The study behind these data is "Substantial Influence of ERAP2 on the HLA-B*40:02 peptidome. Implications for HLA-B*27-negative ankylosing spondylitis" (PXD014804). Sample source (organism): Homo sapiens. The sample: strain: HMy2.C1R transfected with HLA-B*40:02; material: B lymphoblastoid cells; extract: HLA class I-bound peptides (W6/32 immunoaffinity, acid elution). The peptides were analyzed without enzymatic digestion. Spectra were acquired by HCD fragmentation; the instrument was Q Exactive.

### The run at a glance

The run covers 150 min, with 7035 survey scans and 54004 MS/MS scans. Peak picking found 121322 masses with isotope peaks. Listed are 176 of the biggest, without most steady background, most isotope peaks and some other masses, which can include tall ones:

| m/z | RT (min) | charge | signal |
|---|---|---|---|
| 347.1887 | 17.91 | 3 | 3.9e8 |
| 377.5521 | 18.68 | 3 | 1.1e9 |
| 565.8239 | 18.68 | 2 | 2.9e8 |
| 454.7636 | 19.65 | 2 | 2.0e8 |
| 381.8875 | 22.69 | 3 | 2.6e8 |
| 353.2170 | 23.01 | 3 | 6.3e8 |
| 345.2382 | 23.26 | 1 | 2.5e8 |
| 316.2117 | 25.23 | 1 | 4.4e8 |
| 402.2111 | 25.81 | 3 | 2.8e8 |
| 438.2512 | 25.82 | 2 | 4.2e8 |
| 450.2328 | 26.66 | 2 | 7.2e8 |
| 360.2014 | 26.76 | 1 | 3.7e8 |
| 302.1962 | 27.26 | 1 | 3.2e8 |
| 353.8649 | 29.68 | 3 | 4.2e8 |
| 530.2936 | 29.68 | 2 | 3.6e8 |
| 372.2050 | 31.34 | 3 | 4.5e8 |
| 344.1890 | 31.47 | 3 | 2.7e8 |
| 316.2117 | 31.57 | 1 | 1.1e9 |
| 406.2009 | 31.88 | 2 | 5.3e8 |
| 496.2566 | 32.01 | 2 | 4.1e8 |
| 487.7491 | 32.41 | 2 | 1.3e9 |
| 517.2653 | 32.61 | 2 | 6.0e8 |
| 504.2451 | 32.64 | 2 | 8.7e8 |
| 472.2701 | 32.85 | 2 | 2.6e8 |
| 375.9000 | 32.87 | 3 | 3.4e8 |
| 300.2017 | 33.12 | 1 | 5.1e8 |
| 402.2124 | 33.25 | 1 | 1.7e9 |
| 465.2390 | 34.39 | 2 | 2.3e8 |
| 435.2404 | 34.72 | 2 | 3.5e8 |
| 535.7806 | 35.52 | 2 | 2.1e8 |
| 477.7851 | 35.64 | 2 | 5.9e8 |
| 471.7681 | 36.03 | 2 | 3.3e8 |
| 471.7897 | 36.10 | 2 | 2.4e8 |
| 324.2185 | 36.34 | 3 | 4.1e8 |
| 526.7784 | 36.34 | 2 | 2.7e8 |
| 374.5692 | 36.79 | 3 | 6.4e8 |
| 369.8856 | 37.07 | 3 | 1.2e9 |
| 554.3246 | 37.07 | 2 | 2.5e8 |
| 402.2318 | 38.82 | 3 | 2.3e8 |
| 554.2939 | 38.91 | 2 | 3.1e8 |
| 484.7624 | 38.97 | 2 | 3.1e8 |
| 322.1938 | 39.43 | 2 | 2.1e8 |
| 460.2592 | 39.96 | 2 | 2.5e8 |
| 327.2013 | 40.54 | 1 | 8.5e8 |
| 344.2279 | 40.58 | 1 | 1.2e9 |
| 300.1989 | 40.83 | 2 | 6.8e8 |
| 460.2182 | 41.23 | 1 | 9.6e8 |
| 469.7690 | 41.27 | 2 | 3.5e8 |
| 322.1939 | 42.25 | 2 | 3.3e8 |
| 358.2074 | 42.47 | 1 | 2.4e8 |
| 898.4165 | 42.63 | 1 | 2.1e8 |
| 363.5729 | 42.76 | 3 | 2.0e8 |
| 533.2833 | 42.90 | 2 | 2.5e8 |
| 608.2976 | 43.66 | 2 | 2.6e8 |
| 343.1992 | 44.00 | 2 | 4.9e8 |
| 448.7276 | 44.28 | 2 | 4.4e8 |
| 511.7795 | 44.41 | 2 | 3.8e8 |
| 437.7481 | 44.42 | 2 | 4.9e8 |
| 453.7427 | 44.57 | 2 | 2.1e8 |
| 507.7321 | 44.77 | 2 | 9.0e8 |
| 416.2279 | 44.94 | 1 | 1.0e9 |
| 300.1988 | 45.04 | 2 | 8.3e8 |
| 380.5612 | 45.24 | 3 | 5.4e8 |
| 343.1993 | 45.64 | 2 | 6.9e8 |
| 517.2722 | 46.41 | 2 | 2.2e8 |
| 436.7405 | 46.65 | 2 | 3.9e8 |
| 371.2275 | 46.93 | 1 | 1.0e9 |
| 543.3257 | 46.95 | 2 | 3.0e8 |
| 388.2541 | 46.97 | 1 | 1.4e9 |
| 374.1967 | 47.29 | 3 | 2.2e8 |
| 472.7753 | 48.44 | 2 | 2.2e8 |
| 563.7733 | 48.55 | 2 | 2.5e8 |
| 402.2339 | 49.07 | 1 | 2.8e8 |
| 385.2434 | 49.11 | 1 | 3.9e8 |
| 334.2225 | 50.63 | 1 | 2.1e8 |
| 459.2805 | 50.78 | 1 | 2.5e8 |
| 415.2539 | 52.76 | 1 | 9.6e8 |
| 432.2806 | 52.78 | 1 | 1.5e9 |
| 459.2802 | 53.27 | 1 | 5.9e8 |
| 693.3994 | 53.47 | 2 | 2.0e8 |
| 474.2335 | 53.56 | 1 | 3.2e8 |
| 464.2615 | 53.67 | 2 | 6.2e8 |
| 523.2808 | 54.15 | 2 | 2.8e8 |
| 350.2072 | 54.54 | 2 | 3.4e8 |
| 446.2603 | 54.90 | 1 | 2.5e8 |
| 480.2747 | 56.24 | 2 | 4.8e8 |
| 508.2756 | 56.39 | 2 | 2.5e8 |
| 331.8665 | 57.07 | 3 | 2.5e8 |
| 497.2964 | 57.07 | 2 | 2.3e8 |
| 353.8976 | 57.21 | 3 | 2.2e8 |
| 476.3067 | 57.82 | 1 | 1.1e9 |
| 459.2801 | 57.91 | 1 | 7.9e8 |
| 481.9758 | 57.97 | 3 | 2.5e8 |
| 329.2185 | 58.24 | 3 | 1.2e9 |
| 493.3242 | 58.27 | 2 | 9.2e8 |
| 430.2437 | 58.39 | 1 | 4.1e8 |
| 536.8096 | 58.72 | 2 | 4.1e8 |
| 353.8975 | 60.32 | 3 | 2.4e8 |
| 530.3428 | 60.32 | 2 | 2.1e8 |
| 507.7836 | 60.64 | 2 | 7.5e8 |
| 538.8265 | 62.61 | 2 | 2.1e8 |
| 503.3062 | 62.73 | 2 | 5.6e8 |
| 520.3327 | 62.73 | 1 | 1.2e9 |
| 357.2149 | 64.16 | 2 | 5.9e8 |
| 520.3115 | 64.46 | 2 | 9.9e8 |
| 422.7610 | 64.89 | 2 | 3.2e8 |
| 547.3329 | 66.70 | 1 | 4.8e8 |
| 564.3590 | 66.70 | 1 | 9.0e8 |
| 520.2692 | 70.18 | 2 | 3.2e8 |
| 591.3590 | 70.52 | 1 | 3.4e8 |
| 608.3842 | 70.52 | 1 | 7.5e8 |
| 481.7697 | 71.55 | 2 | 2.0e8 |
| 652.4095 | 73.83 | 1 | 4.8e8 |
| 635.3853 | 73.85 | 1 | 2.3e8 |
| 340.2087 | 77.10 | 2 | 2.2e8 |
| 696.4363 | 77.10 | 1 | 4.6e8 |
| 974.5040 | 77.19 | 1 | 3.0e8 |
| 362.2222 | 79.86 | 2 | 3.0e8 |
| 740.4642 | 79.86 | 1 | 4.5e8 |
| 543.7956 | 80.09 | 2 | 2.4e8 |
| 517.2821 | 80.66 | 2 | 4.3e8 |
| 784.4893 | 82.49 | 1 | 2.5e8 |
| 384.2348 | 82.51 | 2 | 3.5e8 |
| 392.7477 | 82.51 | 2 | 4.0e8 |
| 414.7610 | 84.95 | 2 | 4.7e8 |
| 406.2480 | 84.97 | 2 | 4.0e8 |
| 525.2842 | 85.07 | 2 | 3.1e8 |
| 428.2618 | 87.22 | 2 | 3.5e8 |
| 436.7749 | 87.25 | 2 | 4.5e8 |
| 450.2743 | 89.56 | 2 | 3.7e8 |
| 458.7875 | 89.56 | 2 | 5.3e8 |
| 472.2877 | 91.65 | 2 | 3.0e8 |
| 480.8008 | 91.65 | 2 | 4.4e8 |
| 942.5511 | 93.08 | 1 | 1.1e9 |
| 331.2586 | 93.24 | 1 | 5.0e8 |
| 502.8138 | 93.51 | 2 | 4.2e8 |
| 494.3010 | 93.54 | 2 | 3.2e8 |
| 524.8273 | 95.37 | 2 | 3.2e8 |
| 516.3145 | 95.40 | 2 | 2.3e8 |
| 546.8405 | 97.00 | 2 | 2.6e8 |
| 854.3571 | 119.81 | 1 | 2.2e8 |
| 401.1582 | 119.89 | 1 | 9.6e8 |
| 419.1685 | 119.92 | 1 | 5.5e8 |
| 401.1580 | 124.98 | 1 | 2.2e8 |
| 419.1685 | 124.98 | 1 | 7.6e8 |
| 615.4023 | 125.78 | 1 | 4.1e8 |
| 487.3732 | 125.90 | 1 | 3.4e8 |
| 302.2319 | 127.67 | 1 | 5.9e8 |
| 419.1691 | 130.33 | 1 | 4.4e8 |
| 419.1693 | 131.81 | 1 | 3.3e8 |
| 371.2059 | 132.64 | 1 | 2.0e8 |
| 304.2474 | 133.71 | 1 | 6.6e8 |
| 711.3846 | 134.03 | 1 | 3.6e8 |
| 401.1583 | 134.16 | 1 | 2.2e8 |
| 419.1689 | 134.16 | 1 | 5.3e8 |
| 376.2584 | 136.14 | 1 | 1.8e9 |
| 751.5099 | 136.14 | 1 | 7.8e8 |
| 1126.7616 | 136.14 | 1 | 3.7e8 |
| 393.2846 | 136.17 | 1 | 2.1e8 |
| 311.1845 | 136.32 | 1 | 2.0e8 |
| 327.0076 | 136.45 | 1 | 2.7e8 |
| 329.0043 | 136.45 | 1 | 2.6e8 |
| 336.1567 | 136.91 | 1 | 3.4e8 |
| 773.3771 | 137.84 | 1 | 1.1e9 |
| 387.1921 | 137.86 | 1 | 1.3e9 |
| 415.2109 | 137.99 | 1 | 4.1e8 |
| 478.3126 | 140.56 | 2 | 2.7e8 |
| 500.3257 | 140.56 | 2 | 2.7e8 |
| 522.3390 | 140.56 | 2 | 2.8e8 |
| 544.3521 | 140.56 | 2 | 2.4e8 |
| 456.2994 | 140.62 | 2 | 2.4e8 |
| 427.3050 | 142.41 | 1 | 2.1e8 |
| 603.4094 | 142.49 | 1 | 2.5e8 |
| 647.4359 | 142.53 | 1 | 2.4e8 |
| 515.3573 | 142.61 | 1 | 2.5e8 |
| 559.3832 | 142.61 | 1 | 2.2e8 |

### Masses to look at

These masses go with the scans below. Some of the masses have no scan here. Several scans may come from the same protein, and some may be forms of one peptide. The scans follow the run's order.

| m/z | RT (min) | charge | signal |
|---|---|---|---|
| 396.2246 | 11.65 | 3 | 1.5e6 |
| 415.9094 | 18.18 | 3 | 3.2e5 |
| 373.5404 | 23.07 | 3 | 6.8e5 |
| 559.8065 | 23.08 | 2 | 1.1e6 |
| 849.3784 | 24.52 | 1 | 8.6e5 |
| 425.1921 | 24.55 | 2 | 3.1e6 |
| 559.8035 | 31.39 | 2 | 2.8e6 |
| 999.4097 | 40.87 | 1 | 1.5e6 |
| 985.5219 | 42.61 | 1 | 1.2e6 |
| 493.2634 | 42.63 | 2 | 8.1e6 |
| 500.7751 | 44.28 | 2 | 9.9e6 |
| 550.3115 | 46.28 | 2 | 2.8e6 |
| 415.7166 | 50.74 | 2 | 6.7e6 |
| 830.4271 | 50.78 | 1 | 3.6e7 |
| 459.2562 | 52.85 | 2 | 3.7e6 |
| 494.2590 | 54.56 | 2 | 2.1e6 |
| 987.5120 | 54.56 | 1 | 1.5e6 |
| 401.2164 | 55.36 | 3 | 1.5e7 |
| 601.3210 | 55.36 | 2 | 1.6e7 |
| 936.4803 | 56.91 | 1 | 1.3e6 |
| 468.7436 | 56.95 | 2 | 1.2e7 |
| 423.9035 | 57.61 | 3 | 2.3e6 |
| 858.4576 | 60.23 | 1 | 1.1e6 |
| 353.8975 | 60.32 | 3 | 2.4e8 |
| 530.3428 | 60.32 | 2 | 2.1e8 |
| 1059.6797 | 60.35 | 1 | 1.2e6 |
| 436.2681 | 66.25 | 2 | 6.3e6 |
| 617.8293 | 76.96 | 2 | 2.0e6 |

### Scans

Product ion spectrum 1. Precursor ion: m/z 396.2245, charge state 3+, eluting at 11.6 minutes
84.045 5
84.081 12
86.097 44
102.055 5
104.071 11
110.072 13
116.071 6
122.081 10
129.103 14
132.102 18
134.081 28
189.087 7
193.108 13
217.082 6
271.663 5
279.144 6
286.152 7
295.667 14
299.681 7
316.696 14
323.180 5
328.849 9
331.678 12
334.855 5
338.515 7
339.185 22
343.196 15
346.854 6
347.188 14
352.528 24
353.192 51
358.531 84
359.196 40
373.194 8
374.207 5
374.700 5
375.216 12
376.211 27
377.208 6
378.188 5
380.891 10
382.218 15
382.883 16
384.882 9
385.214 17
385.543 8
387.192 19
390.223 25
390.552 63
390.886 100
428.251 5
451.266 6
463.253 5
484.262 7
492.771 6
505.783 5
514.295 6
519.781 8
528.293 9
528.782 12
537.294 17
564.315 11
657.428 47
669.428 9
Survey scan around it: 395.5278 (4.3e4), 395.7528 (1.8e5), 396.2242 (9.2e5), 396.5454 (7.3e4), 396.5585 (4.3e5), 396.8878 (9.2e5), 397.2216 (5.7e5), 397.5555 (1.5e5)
Sequence: RERREKEAL
Reliability: 0.90
Runners-up: n/a
Fragment matches: y1 at 132.102, y7(2+) at 451.266, b2 at 286.152, b4(2+) at 299.681, b6(2+) at 428.251, b7(2+) at 492.771, b8(2+) at 528.293, b7-NH3(2+) at 484.262, b8-NH3(2+) at 519.781, p-H2O(3+) at 390.223, p-NH3(3+) at 390.552, Imm-E-H2O at 84.045, Imm-K-NH3 at 84.081, Imm-L/I at 86.097, Imm-E at 102.055

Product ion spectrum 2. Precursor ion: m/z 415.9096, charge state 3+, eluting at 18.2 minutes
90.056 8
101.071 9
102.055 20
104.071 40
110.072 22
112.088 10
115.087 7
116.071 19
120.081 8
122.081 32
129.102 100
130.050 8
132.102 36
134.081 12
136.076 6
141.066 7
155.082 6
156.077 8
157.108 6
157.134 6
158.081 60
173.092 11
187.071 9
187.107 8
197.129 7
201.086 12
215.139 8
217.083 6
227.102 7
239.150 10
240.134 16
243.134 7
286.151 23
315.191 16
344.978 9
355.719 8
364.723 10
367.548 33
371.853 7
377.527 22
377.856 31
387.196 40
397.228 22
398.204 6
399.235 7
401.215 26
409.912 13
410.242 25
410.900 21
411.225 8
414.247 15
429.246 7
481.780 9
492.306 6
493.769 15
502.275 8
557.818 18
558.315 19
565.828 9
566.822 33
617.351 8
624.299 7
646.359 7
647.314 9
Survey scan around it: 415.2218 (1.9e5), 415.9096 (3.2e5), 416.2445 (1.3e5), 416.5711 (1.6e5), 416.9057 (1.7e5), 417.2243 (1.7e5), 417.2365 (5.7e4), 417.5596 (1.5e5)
Sequence: REKSKVEEKL
Reliability: 0.99
Runners-up: n/a
Fragment matches: y1 at 132.102, y5 at 617.351, b2 at 286.151, b3 at 414.247, b5(2+) at 315.191, b6(2+) at 364.723, b7(2+) at 429.246, b8(2+) at 493.769, b9(2+) at 557.818, b6-H2O(2+) at 355.719, p-H2O(3+) at 409.912, Imm-E at 102.055, Imm-R-NH3 at 112.088, b9(2+) iso1 at 558.315

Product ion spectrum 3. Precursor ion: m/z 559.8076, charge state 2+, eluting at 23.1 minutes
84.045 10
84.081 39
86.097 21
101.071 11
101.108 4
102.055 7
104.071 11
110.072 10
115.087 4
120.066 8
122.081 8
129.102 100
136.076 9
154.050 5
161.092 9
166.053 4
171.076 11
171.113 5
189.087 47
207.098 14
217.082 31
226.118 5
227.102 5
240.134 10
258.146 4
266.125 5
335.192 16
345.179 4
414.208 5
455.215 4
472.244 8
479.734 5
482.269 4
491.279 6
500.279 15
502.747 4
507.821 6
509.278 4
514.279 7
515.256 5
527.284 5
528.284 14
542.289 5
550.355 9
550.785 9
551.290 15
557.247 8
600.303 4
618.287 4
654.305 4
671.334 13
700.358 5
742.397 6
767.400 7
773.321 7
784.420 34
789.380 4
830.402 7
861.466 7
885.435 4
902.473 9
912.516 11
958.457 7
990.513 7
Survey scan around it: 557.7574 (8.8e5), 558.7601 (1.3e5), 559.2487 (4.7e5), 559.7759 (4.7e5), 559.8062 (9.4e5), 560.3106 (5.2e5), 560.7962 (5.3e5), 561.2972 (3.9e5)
Sequence: KEVDQAIKST
Reliability: 0.99
Runners-up: n/a
Fragment matches: y1 at 120.066, y2 at 207.098, y3 at 335.192, y8 at 861.466, y9 at 990.513, b2 at 258.146, b4 at 472.244, b5 at 600.303, b6 at 671.334, b7 at 784.420, b8 at 912.516, b9(2+) at 500.279, y1-H2O at 102.055, y2-H2O at 189.087, b2-H2O at 240.134, b4-NH3 at 455.215, b6-NH3 at 654.305, b7-NH3 at 767.400, b9-H2O(2+) at 491.279, a1 at 101.108, p-NH3(2+) at 551.290, Imm-E-H2O at 84.045, Imm-K-NH3 at 84.081, Imm-L/I at 86.097, Imm-Q at 101.071

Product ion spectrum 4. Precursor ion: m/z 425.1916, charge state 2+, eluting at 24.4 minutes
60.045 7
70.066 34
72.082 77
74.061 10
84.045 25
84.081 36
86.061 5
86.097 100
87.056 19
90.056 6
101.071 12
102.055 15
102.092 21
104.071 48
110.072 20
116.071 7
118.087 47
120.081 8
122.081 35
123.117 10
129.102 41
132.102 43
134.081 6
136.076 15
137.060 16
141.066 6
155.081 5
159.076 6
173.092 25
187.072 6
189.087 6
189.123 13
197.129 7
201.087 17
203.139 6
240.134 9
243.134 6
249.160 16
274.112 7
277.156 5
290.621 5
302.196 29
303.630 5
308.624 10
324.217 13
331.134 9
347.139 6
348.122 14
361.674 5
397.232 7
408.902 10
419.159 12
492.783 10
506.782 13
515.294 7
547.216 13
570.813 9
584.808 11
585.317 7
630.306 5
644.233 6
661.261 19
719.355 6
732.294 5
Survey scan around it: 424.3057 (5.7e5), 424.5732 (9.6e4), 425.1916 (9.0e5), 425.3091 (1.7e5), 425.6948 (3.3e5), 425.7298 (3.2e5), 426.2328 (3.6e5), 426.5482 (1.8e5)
Sequence: AEM(ox)AQNAV
Reliability: 0.99
Runners-up: n/a
Fragment matches: y1 at 118.087, y2 at 189.123, b2 at 201.087, b3 at 348.122, b4 at 419.159, b5 at 547.216, b6 at 661.261, b7 at 732.294, b6-NH3 at 644.233, a2 at 173.092, int(M(ox)AQ) at 347.139, Imm-V at 72.082, Imm-E-H2O at 84.045, Imm-N at 87.056, Imm-Q at 101.071, Imm-E at 102.055

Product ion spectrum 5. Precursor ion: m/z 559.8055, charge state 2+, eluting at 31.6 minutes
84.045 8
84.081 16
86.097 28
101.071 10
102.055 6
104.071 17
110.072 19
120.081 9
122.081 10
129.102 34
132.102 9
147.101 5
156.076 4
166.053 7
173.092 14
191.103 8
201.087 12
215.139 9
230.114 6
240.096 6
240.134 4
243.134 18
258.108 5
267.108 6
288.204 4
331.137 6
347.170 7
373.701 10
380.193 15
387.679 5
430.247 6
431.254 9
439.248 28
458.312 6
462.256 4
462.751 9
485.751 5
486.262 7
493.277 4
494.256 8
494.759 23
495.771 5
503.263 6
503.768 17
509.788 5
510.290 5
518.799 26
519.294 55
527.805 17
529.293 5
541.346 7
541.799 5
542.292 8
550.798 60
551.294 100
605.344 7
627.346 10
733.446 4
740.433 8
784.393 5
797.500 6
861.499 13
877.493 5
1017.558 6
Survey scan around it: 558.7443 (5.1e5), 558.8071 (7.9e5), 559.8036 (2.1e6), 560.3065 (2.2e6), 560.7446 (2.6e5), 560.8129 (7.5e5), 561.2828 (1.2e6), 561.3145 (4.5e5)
Sequence: QEGAKM(ox)AVRL
Reliability: 0.99
Runners-up: n/a
Fragment matches: y1 at 132.102, y2 at 288.204, y4 at 458.312, y5 at 605.344, y6 at 733.446, y8 at 861.499, y8(2+) at 431.254, y9(2+) at 495.771, b2 at 258.108, b9(2+) at 494.256, y5-CH4SO at 541.346, y8-CH4SO at 797.500, b2-H2O at 240.096, a1 at 101.071, a2 at 230.114, p-CH4SO(2+) at 527.805, p-H2O(2+) at 550.798, p-NH3(2+) at 551.294, Imm-E-H2O at 84.045, Imm-K-NH3 at 84.081, Imm-L/I at 86.097, Imm-E at 102.055

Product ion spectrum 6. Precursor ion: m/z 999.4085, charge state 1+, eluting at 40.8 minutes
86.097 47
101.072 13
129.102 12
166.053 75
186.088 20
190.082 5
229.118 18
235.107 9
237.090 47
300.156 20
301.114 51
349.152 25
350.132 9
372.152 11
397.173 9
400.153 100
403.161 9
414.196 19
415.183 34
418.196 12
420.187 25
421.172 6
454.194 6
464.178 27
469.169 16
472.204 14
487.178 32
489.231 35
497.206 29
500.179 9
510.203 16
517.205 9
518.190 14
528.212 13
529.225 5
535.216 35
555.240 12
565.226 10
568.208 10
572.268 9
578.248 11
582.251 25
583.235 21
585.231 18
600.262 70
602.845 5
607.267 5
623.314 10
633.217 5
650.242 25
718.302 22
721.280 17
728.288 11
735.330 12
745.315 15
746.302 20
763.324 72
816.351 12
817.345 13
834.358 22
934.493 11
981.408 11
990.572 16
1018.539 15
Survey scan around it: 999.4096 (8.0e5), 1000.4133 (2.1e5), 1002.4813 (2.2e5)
Sequence: ADIDGQYAM(ox)
Reliability: 0.99
Runners-up: n/a
Fragment matches: y1 at 166.053, y2 at 237.090, y3 at 400.153, y4 at 528.212, y5 at 585.231, b3 at 300.156, b4 at 415.183, b5 at 472.204, b6 at 600.262, b7 at 763.324, b8 at 834.358, y4-H2O at 510.203, y5-NH3 at 568.208, b4-H2O at 397.173, b5-H2O at 454.194, b6-H2O at 582.251, b6-NH3 at 583.235, b7-H2O at 745.315, b7-NH3 at 746.302, b8-H2O at 816.351, a6 at 572.268, a7 at 735.330, int(GQ) at 186.088, int(DI) at 229.118, int(YA) at 235.107, int(DGQ) at 301.114, int(GQY) at 349.152, int(IDGQ) at 414.196, int(GQYA) at 420.187, int(DGQY) at 464.178, Imm-L/I at 86.097, Imm-Q at 101.072

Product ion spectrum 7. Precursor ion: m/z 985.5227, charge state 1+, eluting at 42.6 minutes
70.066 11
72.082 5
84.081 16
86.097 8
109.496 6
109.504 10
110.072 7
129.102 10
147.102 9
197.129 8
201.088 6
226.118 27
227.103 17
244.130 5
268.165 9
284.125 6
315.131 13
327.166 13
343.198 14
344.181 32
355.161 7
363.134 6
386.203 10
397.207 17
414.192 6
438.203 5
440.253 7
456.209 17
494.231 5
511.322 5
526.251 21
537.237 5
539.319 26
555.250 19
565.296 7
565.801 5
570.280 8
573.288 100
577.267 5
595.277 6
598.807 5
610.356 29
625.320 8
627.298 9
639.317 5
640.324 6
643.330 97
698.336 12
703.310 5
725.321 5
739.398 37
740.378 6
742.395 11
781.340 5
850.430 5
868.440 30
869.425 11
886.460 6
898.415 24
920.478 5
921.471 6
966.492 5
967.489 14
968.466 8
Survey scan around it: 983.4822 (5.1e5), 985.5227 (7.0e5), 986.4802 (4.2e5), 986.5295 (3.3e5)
Sequence: KDVPVAEEV
Reliability: 0.99
Runners-up: n/a
Fragment matches: y6 at 643.330, y7 at 742.395, b2 at 244.130, b3 at 343.198, b4 at 440.253, b5 at 539.319, b6 at 610.356, b7 at 739.398, b8 at 868.440, y6-H2O at 625.320, b8-H2O at 850.430, a5 at 511.322, int(PVA) at 268.165, int(PVAE) at 397.207, int(PVAEE) at 526.251, Imm-P at 70.066, Imm-V at 72.082, Imm-K-NH3 at 84.081

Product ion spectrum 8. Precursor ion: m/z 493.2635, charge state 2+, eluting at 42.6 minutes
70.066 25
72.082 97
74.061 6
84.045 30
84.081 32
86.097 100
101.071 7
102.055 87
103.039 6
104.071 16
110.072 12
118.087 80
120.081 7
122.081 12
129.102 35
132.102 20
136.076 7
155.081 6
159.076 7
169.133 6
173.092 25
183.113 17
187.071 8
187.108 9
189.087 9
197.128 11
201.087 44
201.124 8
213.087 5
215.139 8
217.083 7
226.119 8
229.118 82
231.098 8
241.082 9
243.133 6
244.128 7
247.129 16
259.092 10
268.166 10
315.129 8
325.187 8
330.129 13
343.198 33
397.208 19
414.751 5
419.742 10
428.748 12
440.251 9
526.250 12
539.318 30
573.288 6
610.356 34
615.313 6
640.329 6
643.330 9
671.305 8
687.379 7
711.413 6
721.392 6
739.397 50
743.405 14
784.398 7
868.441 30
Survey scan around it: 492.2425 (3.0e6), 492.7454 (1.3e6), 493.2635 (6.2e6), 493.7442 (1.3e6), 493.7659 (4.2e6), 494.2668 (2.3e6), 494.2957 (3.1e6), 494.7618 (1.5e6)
Same neutral mass as scan 7, in a different charge state and at about the same time. Recurring here: scan 7's b2, b3, b4, b5, b6, b7, b8 and y6.
Sequence: KDVPVAEEV
Reliability: 0.99
Runners-up: n/a
Fragment matches: y1 at 118.087, y2 at 247.129, y6 at 643.330, b2 at 244.128, b3 at 343.198, b4 at 440.251, b5 at 539.318, b6 at 610.356, b7 at 739.397, b8 at 868.441, y2-H2O at 229.118, b2-H2O at 226.119, b3-H2O at 325.187, b7-H2O at 721.392, int(VP-CO) at 169.133, int(AE-CO) at 173.092, int(VP) at 197.128, int(AE) at 201.087, int(EE-CO) at 231.098, int(EE-H2O) at 241.082, int(EE) at 259.092, int(PVA) at 268.166, int(AEE) at 330.129, int(PVAE) at 397.208, int(PVAEE) at 526.250, Imm-P at 70.066, Imm-V at 72.082, Imm-E-H2O at 84.045, Imm-K-NH3 at 84.081, Imm-E at 102.055

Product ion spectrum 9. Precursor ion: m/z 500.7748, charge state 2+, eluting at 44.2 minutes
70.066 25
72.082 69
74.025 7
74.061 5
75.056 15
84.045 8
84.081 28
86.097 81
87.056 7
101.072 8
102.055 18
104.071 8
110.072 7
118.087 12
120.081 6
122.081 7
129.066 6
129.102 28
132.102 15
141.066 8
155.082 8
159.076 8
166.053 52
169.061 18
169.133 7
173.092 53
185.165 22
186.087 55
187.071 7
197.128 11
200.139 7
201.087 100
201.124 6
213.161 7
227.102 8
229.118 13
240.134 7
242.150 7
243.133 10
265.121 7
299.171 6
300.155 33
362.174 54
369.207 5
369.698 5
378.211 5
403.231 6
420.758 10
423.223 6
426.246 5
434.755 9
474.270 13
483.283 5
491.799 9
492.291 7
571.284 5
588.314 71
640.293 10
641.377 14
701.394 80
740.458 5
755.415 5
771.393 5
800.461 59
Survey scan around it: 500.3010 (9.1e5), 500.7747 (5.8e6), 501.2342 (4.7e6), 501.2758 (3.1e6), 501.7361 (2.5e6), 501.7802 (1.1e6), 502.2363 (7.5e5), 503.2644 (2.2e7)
Sequence: AEVINAREV
Reliability: 0.99
Runners-up: n/a
Fragment matches: y1 at 118.087, y3 at 403.231, y4 at 474.270, y5 at 588.314, y6 at 701.394, y7 at 800.461, b2 at 201.087, b3 at 300.155, y2-H2O at 229.118, y5-NH3 at 571.284, b7-NH3(2+) at 369.207, a2 at 173.092, int(VI-CO) at 185.165, int(NA) at 186.087, int(VI) at 213.161, int(INA) at 299.171, Imm-V at 72.082, Imm-E-H2O at 84.045, Imm-L/I at 86.097, Imm-N at 87.056, Imm-E at 102.055

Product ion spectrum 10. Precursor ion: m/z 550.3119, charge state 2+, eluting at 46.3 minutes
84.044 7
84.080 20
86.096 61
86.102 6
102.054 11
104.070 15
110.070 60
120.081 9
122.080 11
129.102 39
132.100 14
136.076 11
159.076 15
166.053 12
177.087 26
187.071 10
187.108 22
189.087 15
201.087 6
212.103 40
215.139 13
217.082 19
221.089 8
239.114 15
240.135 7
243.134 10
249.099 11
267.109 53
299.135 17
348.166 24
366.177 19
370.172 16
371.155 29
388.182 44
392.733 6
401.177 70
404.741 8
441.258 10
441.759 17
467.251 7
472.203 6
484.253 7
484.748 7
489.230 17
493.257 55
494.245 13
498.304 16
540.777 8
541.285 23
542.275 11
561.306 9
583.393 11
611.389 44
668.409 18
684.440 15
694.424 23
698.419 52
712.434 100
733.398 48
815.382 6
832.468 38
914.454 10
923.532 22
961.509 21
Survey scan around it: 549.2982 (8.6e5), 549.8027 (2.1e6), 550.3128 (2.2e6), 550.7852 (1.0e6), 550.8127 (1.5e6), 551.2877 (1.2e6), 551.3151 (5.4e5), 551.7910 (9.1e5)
Sequence: REVIITPNSA
Reliability: 0.90
Runners-up: n/a
Fragment matches: y2 at 177.087, y4 at 388.182, y5 at 489.230, b4 at 498.304, b5 at 611.389, b6 at 712.434, b8 at 923.532, y2-H2O at 159.076, y4-H2O at 370.172, y4-NH3 at 371.155, y5-NH3 at 472.203, b6-H2O at 694.424, a5 at 583.393, a6 at 684.440, int(PNS) at 299.135, Imm-E-H2O at 84.044, Imm-L/I at 86.096, Imm-E at 102.054

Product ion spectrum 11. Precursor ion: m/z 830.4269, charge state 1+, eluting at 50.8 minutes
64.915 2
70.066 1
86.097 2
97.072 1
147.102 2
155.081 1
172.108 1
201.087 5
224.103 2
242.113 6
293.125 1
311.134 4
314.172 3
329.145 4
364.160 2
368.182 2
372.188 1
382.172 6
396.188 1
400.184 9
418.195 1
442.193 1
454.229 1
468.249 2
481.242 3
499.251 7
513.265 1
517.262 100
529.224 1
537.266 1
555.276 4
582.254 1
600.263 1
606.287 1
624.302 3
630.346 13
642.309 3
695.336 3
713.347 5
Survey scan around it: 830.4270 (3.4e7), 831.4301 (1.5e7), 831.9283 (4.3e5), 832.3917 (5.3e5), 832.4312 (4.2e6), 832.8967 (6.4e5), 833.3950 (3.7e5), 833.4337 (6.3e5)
Sequence: AELPGSSAV
Reliability: 0.99
Runners-up: n/a
Fragment matches: y6 at 517.262, y7 at 630.346, b2 at 201.087, b3 at 314.172, b5 at 468.249, b6 at 555.276, b7 at 642.309, b8 at 713.347, y6-H2O at 499.251, b6-H2O at 537.266, b7-H2O at 624.302, b8-H2O at 695.336, int(PG) at 155.081, int(PGS-H2O) at 224.103, int(PGS) at 242.113, int(PGSS) at 329.145, int(PGSSA) at 400.184, Imm-P at 70.066, Imm-L/I at 86.097

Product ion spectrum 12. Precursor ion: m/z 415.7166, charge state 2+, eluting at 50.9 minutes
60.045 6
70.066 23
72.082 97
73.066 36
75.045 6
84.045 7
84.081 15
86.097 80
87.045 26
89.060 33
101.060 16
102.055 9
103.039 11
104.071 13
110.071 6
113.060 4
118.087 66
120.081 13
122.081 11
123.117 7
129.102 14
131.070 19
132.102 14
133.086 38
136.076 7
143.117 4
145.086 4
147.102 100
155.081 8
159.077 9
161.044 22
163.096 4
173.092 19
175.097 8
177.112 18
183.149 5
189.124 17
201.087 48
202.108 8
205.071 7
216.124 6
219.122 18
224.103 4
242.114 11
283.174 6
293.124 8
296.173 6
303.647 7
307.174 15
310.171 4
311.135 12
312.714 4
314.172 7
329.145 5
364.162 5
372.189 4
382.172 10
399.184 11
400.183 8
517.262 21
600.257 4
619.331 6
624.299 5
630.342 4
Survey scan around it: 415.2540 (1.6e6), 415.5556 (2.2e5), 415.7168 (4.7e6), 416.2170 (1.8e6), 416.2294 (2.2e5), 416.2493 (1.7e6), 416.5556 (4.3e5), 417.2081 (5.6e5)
Same neutral mass as scan 11, in a different charge state and at about the same time. Shared peaks include scan 11's b2, b3, y6 and y7.
Sequence: AELPGSSAV
Reliability: 0.98
Runners-up: n/a
Fragment matches: y1 at 118.087, y2 at 189.124, y6 at 517.262, y7 at 630.342, b2 at 201.087, b3 at 314.172, b7-H2O at 624.299, a2 at 173.092, int(PGS-H2O) at 224.103, int(PGS) at 242.114, int(PGSS) at 329.145, int(PGSSA) at 400.183, Imm-S at 60.045, Imm-P at 70.066, Imm-V at 72.082, Imm-E-H2O at 84.045, Imm-L/I at 86.097, Imm-E at 102.055

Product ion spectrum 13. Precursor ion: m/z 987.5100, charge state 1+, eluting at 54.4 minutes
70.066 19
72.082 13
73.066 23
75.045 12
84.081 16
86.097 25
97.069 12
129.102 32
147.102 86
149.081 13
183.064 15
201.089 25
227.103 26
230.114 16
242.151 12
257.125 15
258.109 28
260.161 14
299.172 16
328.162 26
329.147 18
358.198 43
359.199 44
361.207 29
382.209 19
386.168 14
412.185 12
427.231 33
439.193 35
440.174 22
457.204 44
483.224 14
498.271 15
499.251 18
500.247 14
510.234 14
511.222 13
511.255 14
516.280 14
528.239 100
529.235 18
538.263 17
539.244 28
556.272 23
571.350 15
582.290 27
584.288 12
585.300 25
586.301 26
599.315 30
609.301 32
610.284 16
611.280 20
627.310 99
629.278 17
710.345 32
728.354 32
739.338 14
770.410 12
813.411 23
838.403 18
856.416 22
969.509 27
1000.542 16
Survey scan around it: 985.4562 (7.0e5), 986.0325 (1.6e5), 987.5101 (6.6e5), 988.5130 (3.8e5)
Sequence: AEGAQAVTQL
Reliability: 0.99
Runners-up: n/a
Fragment matches: y2 at 260.161, y3 at 361.207, b2 at 201.089, b3 at 258.109, b4 at 329.147, b5 at 457.204, b6 at 528.239, b7 at 627.310, b8 at 728.354, b9 at 856.416, y2-H2O at 242.151, y8-NH3 at 770.410, b5-H2O at 439.193, b5-NH3 at 440.174, b6-H2O at 510.234, b6-NH3 at 511.222, b7-H2O at 609.301, b7-NH3 at 610.284, b8-H2O at 710.345, b9-H2O at 838.403, a3 at 230.114, a6 at 500.247, a7 at 599.315, p-H2O at 969.509, int(GAQ) at 257.125, int(QAV) at 299.172, int(GAQA) at 328.162, int(EGAQ) at 386.168, Imm-V at 72.082, Imm-L/I at 86.097

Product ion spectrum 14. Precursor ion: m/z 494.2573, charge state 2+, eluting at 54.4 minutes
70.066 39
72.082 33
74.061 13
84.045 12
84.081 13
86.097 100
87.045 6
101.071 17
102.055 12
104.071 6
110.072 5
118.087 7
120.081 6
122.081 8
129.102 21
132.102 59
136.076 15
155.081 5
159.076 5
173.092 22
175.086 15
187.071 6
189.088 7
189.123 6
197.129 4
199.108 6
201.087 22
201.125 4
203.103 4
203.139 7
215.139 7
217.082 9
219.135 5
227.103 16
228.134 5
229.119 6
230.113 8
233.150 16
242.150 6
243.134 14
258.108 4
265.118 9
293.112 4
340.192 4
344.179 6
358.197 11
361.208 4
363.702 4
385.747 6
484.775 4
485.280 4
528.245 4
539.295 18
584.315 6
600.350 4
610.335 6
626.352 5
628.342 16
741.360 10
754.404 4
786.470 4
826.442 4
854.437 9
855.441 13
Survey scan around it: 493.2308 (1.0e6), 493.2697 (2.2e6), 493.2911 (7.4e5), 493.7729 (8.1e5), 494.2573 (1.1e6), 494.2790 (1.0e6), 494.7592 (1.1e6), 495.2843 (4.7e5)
Same neutral mass as scan 13, in a different charge state and at about the same time. The peaks in common include scan 13's b2, b3, b6 and y3.
Sequence: AEGAQAVTQL
Reliability: 0.95
Runners-up: n/a
Fragment matches: y1 at 132.102, y3 at 361.208, b2 at 201.087, b3 at 258.108, b6 at 528.245, y2-H2O at 242.150, y2-NH3 at 243.134, y3-NH3 at 344.179, a2 at 173.092, a3 at 230.113, Imm-V at 72.082, Imm-T at 74.061, Imm-E-H2O at 84.045, Imm-L/I at 86.097, Imm-Q at 101.071, Imm-E at 102.055

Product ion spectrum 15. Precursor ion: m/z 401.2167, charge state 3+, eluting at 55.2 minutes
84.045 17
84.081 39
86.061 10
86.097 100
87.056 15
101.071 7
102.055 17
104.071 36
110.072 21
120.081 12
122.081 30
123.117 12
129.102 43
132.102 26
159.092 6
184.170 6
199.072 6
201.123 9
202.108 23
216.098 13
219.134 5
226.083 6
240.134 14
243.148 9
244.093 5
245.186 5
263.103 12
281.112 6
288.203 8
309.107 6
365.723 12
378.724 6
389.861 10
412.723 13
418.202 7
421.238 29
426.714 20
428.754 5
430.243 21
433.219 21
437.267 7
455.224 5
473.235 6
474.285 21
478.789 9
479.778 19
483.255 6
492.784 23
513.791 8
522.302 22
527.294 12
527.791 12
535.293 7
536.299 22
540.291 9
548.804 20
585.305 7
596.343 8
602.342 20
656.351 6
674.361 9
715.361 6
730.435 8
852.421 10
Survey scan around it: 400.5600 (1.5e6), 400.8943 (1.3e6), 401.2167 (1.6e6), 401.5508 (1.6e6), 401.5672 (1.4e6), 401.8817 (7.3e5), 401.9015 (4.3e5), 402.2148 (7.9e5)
Sequence: NEVEKQWRL
Reliability: 0.99
Runners-up: n/a
Fragment matches: y1 at 132.102, y2 at 288.203, y3 at 474.285, y4 at 602.342, y5 at 730.435, y5(2+) at 365.723, y6(2+) at 430.243, y7(2+) at 479.778, b2 at 244.093, y6-H2O(2+) at 421.238, y8-H2O(2+) at 535.293, b2-H2O at 226.083, a1 at 87.056, a2 at 216.098, Imm-E-H2O at 84.045, Imm-K-NH3 at 84.081, Imm-L/I at 86.097, Imm-Q at 101.071, Imm-E at 102.055, Imm-W at 159.092

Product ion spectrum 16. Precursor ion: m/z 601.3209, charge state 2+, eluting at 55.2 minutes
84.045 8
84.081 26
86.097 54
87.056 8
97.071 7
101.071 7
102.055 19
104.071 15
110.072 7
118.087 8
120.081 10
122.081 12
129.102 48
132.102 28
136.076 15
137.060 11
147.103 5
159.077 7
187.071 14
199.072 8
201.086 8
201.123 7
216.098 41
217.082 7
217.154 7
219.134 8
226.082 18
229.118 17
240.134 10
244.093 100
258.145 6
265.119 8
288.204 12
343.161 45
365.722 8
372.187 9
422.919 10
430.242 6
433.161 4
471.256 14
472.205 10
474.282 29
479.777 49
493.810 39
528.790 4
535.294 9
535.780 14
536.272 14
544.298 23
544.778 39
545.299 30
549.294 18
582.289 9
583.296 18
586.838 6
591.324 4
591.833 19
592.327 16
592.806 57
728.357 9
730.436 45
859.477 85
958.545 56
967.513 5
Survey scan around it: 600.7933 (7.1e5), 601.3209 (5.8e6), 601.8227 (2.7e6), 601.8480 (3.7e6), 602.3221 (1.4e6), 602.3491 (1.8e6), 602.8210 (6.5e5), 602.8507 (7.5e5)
The same neutral mass as scan 15, in a different charge state and at about the same time. The peaks in common include that scan's b2, y1, y2, y3, y5, y5(2+), y6(2+) and y7(2+).
Sequence: NEVEKQWRL
Reliability: 0.99
Runners-up: n/a
Fragment matches: y1 at 132.102, y2 at 288.204, y3 at 474.282, y5 at 730.436, y5(2+) at 365.722, y6 at 859.477, y6(2+) at 430.242, y7 at 958.545, y7(2+) at 479.777, y8(2+) at 544.298, b2 at 244.093, b3 at 343.161, b4 at 472.205, b6 at 728.357, y8-H2O(2+) at 535.294, b2-H2O at 226.082, b5-H2O at 582.289, a1 at 87.056, a2 at 216.098, p-NH3(2+) at 592.806, int(EV-CO) at 201.123, int(EV) at 229.118, int(EK-H2O) at 240.134, int(EK) at 258.145, Imm-E-H2O at 84.045, Imm-K-NH3 at 84.081, Imm-L/I at 86.097, Imm-Q at 101.071, Imm-E at 102.055

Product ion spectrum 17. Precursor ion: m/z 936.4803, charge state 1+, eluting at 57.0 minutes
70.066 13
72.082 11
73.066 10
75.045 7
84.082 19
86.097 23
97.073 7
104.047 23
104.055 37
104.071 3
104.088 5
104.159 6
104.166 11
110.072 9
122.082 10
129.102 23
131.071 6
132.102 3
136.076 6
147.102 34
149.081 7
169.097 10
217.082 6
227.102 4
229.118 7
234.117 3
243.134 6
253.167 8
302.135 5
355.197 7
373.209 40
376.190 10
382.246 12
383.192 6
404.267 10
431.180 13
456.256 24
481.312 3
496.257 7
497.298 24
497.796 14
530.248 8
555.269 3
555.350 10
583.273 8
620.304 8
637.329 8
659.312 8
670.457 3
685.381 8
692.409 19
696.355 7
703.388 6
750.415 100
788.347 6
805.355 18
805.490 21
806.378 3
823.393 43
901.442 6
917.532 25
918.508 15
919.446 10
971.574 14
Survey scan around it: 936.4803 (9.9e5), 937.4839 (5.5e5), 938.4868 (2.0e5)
Sequence: GEIRGYEL
Reliability: 0.98
Runners-up: n/a
Fragment matches: y1 at 132.102, y5 at 637.329, y6 at 750.415, b4 at 456.256, y2-H2O at 243.134, y5-NH3 at 620.304, b5-NH3 at 496.257, b6-NH3 at 659.312, b7-NH3 at 788.347, p-NH3 at 919.446, Imm-L/I at 86.097, Imm-Y at 136.076

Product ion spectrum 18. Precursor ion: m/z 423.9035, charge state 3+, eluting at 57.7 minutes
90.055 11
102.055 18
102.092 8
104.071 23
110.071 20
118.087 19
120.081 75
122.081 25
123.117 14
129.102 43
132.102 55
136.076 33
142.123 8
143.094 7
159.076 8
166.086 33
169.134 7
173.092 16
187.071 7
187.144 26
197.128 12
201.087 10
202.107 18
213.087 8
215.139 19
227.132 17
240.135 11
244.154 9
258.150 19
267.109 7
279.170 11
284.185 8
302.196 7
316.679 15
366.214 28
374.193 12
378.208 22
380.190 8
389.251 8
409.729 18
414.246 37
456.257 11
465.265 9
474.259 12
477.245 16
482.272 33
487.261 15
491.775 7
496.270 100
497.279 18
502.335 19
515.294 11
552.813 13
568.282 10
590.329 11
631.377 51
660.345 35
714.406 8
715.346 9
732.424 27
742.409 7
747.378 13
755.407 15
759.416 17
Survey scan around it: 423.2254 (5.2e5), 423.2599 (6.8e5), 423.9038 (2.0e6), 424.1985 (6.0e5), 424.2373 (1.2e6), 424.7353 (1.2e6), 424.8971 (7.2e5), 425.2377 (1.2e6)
Sequence: REKTPLEHIF
Reliability: 0.90
Runners-up: n/a
Fragment matches: y1 at 166.086, y2 at 279.170, y6 at 755.407, y6(2+) at 378.208, b3 at 414.246, b4 at 515.294, b4(2+) at 258.150, b8(2+) at 496.270, b9(2+) at 552.813, b4-H2O at 497.279, b8-H2O(2+) at 487.261, int(LEH) at 380.190, int(PLEH) at 477.245, int(PLEHI) at 590.329, Imm-E at 102.055, Imm-H at 110.071, Imm-F at 120.081

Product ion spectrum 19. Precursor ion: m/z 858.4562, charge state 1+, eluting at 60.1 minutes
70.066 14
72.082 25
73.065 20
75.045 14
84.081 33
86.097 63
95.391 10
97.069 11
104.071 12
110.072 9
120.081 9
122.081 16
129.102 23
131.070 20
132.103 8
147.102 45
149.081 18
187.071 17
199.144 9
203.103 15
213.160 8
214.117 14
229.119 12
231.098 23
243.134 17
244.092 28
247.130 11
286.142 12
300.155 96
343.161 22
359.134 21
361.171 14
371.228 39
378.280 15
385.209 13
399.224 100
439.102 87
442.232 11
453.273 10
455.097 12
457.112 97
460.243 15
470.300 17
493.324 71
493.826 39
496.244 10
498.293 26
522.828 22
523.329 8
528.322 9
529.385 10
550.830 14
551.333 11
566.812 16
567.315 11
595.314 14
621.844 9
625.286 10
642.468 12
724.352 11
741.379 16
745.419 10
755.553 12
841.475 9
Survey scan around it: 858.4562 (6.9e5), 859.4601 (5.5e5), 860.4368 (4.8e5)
Sequence: GEIVVNEV
Reliability: 0.99
Runners-up: n/a
Fragment matches: y2 at 247.130, y3 at 361.171, y4 at 460.243, b2 at 187.071, b3 at 300.155, b4 at 399.224, b5 at 498.293, b7 at 741.379, y2-H2O at 229.119, y3-H2O at 343.161, y4-H2O at 442.232, b6-NH3 at 595.314, b7-NH3 at 724.352, a4 at 371.228, a5 at 470.300, Imm-V at 72.082, Imm-L/I at 86.097

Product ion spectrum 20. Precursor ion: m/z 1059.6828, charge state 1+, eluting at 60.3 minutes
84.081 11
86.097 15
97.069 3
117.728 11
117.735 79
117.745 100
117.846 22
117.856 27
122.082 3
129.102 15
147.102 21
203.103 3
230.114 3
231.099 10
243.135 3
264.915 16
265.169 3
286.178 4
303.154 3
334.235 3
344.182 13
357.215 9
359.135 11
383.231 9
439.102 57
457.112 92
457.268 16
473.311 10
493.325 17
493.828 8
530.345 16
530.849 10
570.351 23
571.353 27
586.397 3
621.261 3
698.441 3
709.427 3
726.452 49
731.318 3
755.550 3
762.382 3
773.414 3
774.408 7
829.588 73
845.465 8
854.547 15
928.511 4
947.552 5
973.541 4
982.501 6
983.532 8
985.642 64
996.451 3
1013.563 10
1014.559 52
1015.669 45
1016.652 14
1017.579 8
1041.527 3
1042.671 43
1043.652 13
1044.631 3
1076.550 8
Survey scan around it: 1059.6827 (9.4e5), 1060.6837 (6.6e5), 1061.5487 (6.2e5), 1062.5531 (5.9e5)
Sequence: TEILIFIIV-(amid)
Reliability: 0.95
Runners-up: n/a
Fragment matches: y7 at 829.588, b2 at 231.099, b3 at 344.182, b4 at 457.268, b5 at 570.351, a2 at 203.103, p-NH3 at 1042.671, Imm-L/I at 86.097

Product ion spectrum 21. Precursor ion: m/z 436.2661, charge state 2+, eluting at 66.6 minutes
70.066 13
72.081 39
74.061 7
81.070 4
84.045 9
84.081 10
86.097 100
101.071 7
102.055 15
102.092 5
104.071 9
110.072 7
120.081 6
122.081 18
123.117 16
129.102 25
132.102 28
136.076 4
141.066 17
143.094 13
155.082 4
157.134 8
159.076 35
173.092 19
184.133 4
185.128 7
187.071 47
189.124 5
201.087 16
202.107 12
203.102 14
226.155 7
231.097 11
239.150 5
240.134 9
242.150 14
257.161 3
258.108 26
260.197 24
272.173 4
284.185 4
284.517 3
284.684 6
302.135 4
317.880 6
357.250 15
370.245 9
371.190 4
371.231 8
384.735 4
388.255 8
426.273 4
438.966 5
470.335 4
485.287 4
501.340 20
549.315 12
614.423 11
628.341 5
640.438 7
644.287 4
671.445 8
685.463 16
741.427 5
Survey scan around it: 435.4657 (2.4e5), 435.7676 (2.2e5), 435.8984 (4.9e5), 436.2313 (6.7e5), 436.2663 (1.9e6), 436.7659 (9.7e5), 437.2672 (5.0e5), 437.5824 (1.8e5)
Sequence: GEALLQKL
Reliability: 0.80
Runners-up: DAAIIQLK (0.15)
The evidence is split between these peptides.
Fragment matches, assuming the first: y1 at 132.102, y2 at 260.197, y3 at 388.255, y4 at 501.340, y5 at 614.423, y6 at 685.463, b2 at 187.071, b3 at 258.108, b4 at 371.190, y3-H2O at 370.245, y3-NH3 at 371.231, a2 at 159.076, int(AL-CO) at 157.134, int(EA-CO) at 173.092, int(AL) at 185.128, int(EA) at 201.087, int(LQ) at 242.150, int(QK) at 257.161, int(ALLQ) at 426.273, Imm-E-H2O at 84.045, Imm-K-NH3 at 84.081, Imm-L/I at 86.097, Imm-Q at 101.071, Imm-E at 102.055
Likely also present: TEAVLPKL, charge 2, m/z 435.77; its peaks: b2 at 231.097, b3 at 302.135, y3 at 357.250, y4 at 470.335, y6 at 640.438

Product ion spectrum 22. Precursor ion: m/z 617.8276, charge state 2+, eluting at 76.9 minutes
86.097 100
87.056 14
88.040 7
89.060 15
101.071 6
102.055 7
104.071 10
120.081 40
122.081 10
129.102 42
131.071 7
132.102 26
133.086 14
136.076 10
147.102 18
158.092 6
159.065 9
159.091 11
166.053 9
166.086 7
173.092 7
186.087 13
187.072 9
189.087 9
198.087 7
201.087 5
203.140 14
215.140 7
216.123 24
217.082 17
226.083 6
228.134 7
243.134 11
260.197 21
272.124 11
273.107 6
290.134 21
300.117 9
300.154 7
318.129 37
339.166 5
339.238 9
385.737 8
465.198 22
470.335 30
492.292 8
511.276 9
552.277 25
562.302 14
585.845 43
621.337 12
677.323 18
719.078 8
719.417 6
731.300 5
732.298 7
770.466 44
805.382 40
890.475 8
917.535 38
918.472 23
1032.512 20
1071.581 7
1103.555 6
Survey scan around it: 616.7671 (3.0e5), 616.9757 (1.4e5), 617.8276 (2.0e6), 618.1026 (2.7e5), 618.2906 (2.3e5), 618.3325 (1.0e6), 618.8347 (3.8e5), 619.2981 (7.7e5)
Sequence: REYLDQLNAL
Reliability: 0.99
Runners-up: n/a
Fragment matches: y1 at 132.102, y2 at 203.140, b4 at 562.302, b5 at 677.323, b5(2+) at 339.166, b6 at 805.382, b7 at 918.472, b8 at 1032.512, b9 at 1103.555, b9(2+) at 552.277, y3-NH3 at 300.154, a7 at 890.475, Imm-L/I at 86.097, Imm-N at 87.056, Imm-D at 88.040, Imm-Q at 101.071, Imm-E at 102.055, Imm-Y at 136.076

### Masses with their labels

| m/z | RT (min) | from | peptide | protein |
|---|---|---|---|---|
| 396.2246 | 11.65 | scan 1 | RERREKEAL | CCDC88B |
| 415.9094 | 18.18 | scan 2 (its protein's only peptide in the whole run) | REKSKVEEKL | FHAD1 (rests on one peptide) |
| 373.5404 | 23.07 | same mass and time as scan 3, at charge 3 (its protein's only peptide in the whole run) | KEVDQAIKST | TXNL4B (rests on one peptide) |
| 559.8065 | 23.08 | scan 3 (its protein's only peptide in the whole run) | KEVDQAIKST | TXNL4B (rests on one peptide) |
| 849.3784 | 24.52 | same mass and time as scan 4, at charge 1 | AEM(ox)AQNAV | CTNNB1 |
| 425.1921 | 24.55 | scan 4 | AEM(ox)AQNAV | CTNNB1 |
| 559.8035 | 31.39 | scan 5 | QEGAKM(ox)AVRL | CTNNB1 (or a close relative) |
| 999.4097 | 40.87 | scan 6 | ADIDGQYAM(ox) | CTNNB1 |
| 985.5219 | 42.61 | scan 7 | KDVPVAEEV | AP3D1 |
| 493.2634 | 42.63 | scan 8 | KDVPVAEEV | AP3D1 |
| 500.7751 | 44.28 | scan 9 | AEVINAREV | GGT1 (or a close relative) |
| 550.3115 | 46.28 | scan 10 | REVIITPNSA | GORASP2 |
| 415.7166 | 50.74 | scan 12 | AELPGSSAV | RFTN1 |
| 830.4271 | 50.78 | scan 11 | AELPGSSAV | RFTN1 |
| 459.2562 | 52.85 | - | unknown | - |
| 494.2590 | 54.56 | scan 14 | AEGAQAVTQL | AP3D1 |
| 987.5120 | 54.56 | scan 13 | AEGAQAVTQL | AP3D1 |
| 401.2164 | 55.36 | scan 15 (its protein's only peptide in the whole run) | NEVEKQWRL | NINJ2 (rests on one peptide) |
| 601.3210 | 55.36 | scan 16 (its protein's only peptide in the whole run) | NEVEKQWRL | NINJ2 (rests on one peptide) |
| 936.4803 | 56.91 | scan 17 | GEIRGYEL | GGT1 (or a close relative) |
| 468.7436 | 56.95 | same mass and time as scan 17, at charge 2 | GEIRGYEL | GGT1 (or a close relative) |
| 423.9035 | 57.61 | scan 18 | REKTPLEHIF | RFTN1 |
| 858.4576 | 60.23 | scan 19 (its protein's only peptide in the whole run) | GEIVVNEV | MTMR10 (rests on one peptide) |
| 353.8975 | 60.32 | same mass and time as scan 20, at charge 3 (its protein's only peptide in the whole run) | TEILIFIIV-(amid) | OR8H2 (rests on one peptide) |
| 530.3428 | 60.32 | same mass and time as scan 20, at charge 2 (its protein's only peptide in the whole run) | TEILIFIIV-(amid) | OR8H2 (rests on one peptide) |
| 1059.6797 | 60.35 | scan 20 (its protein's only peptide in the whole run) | TEILIFIIV-(amid) | OR8H2 (rests on one peptide) |
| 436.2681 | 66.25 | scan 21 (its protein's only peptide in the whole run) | GEALLQKL (uncertain) | PLD4, if the peptide is right (rests on one peptide) |
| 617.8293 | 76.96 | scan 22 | REYLDQLNAL | CCDC88B |

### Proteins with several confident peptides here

- Scans 1 and 22: 2 peptides of Coiled-coil domain-containing protein 88B (CCDC88B, A6NC98). These scans cover residues 862-870 and 1275-1284 of its 1476 residues.
- Scans 4, 5 and 6: 3 peptides of Catenin beta-1 (CTNNB1, P35222). These scans cover residues 80-88, 266-275 and 478-485 of its 781 residues. 1 of the peptides could also come from a close relative.
- Scans 7, 8, 13 and 14: 2 peptides of AP-3 complex subunit delta-1 (AP3D1, O14617). These scans cover residues 543-552 and 588-596 of its 1153 residues.
- Scans 9 and 17: 2 peptides of Glutathione hydrolase 1 proenzyme (GGT1, P19440). These scans cover residues 101-109 and 136-143 of its 569 residues. Each could also come from a close relative.
- Scans 11, 12 and 18: 2 peptides of Raftlin (RFTN1, Q14699). These scans cover residues 49-57 and 92-101 of its 578 residues.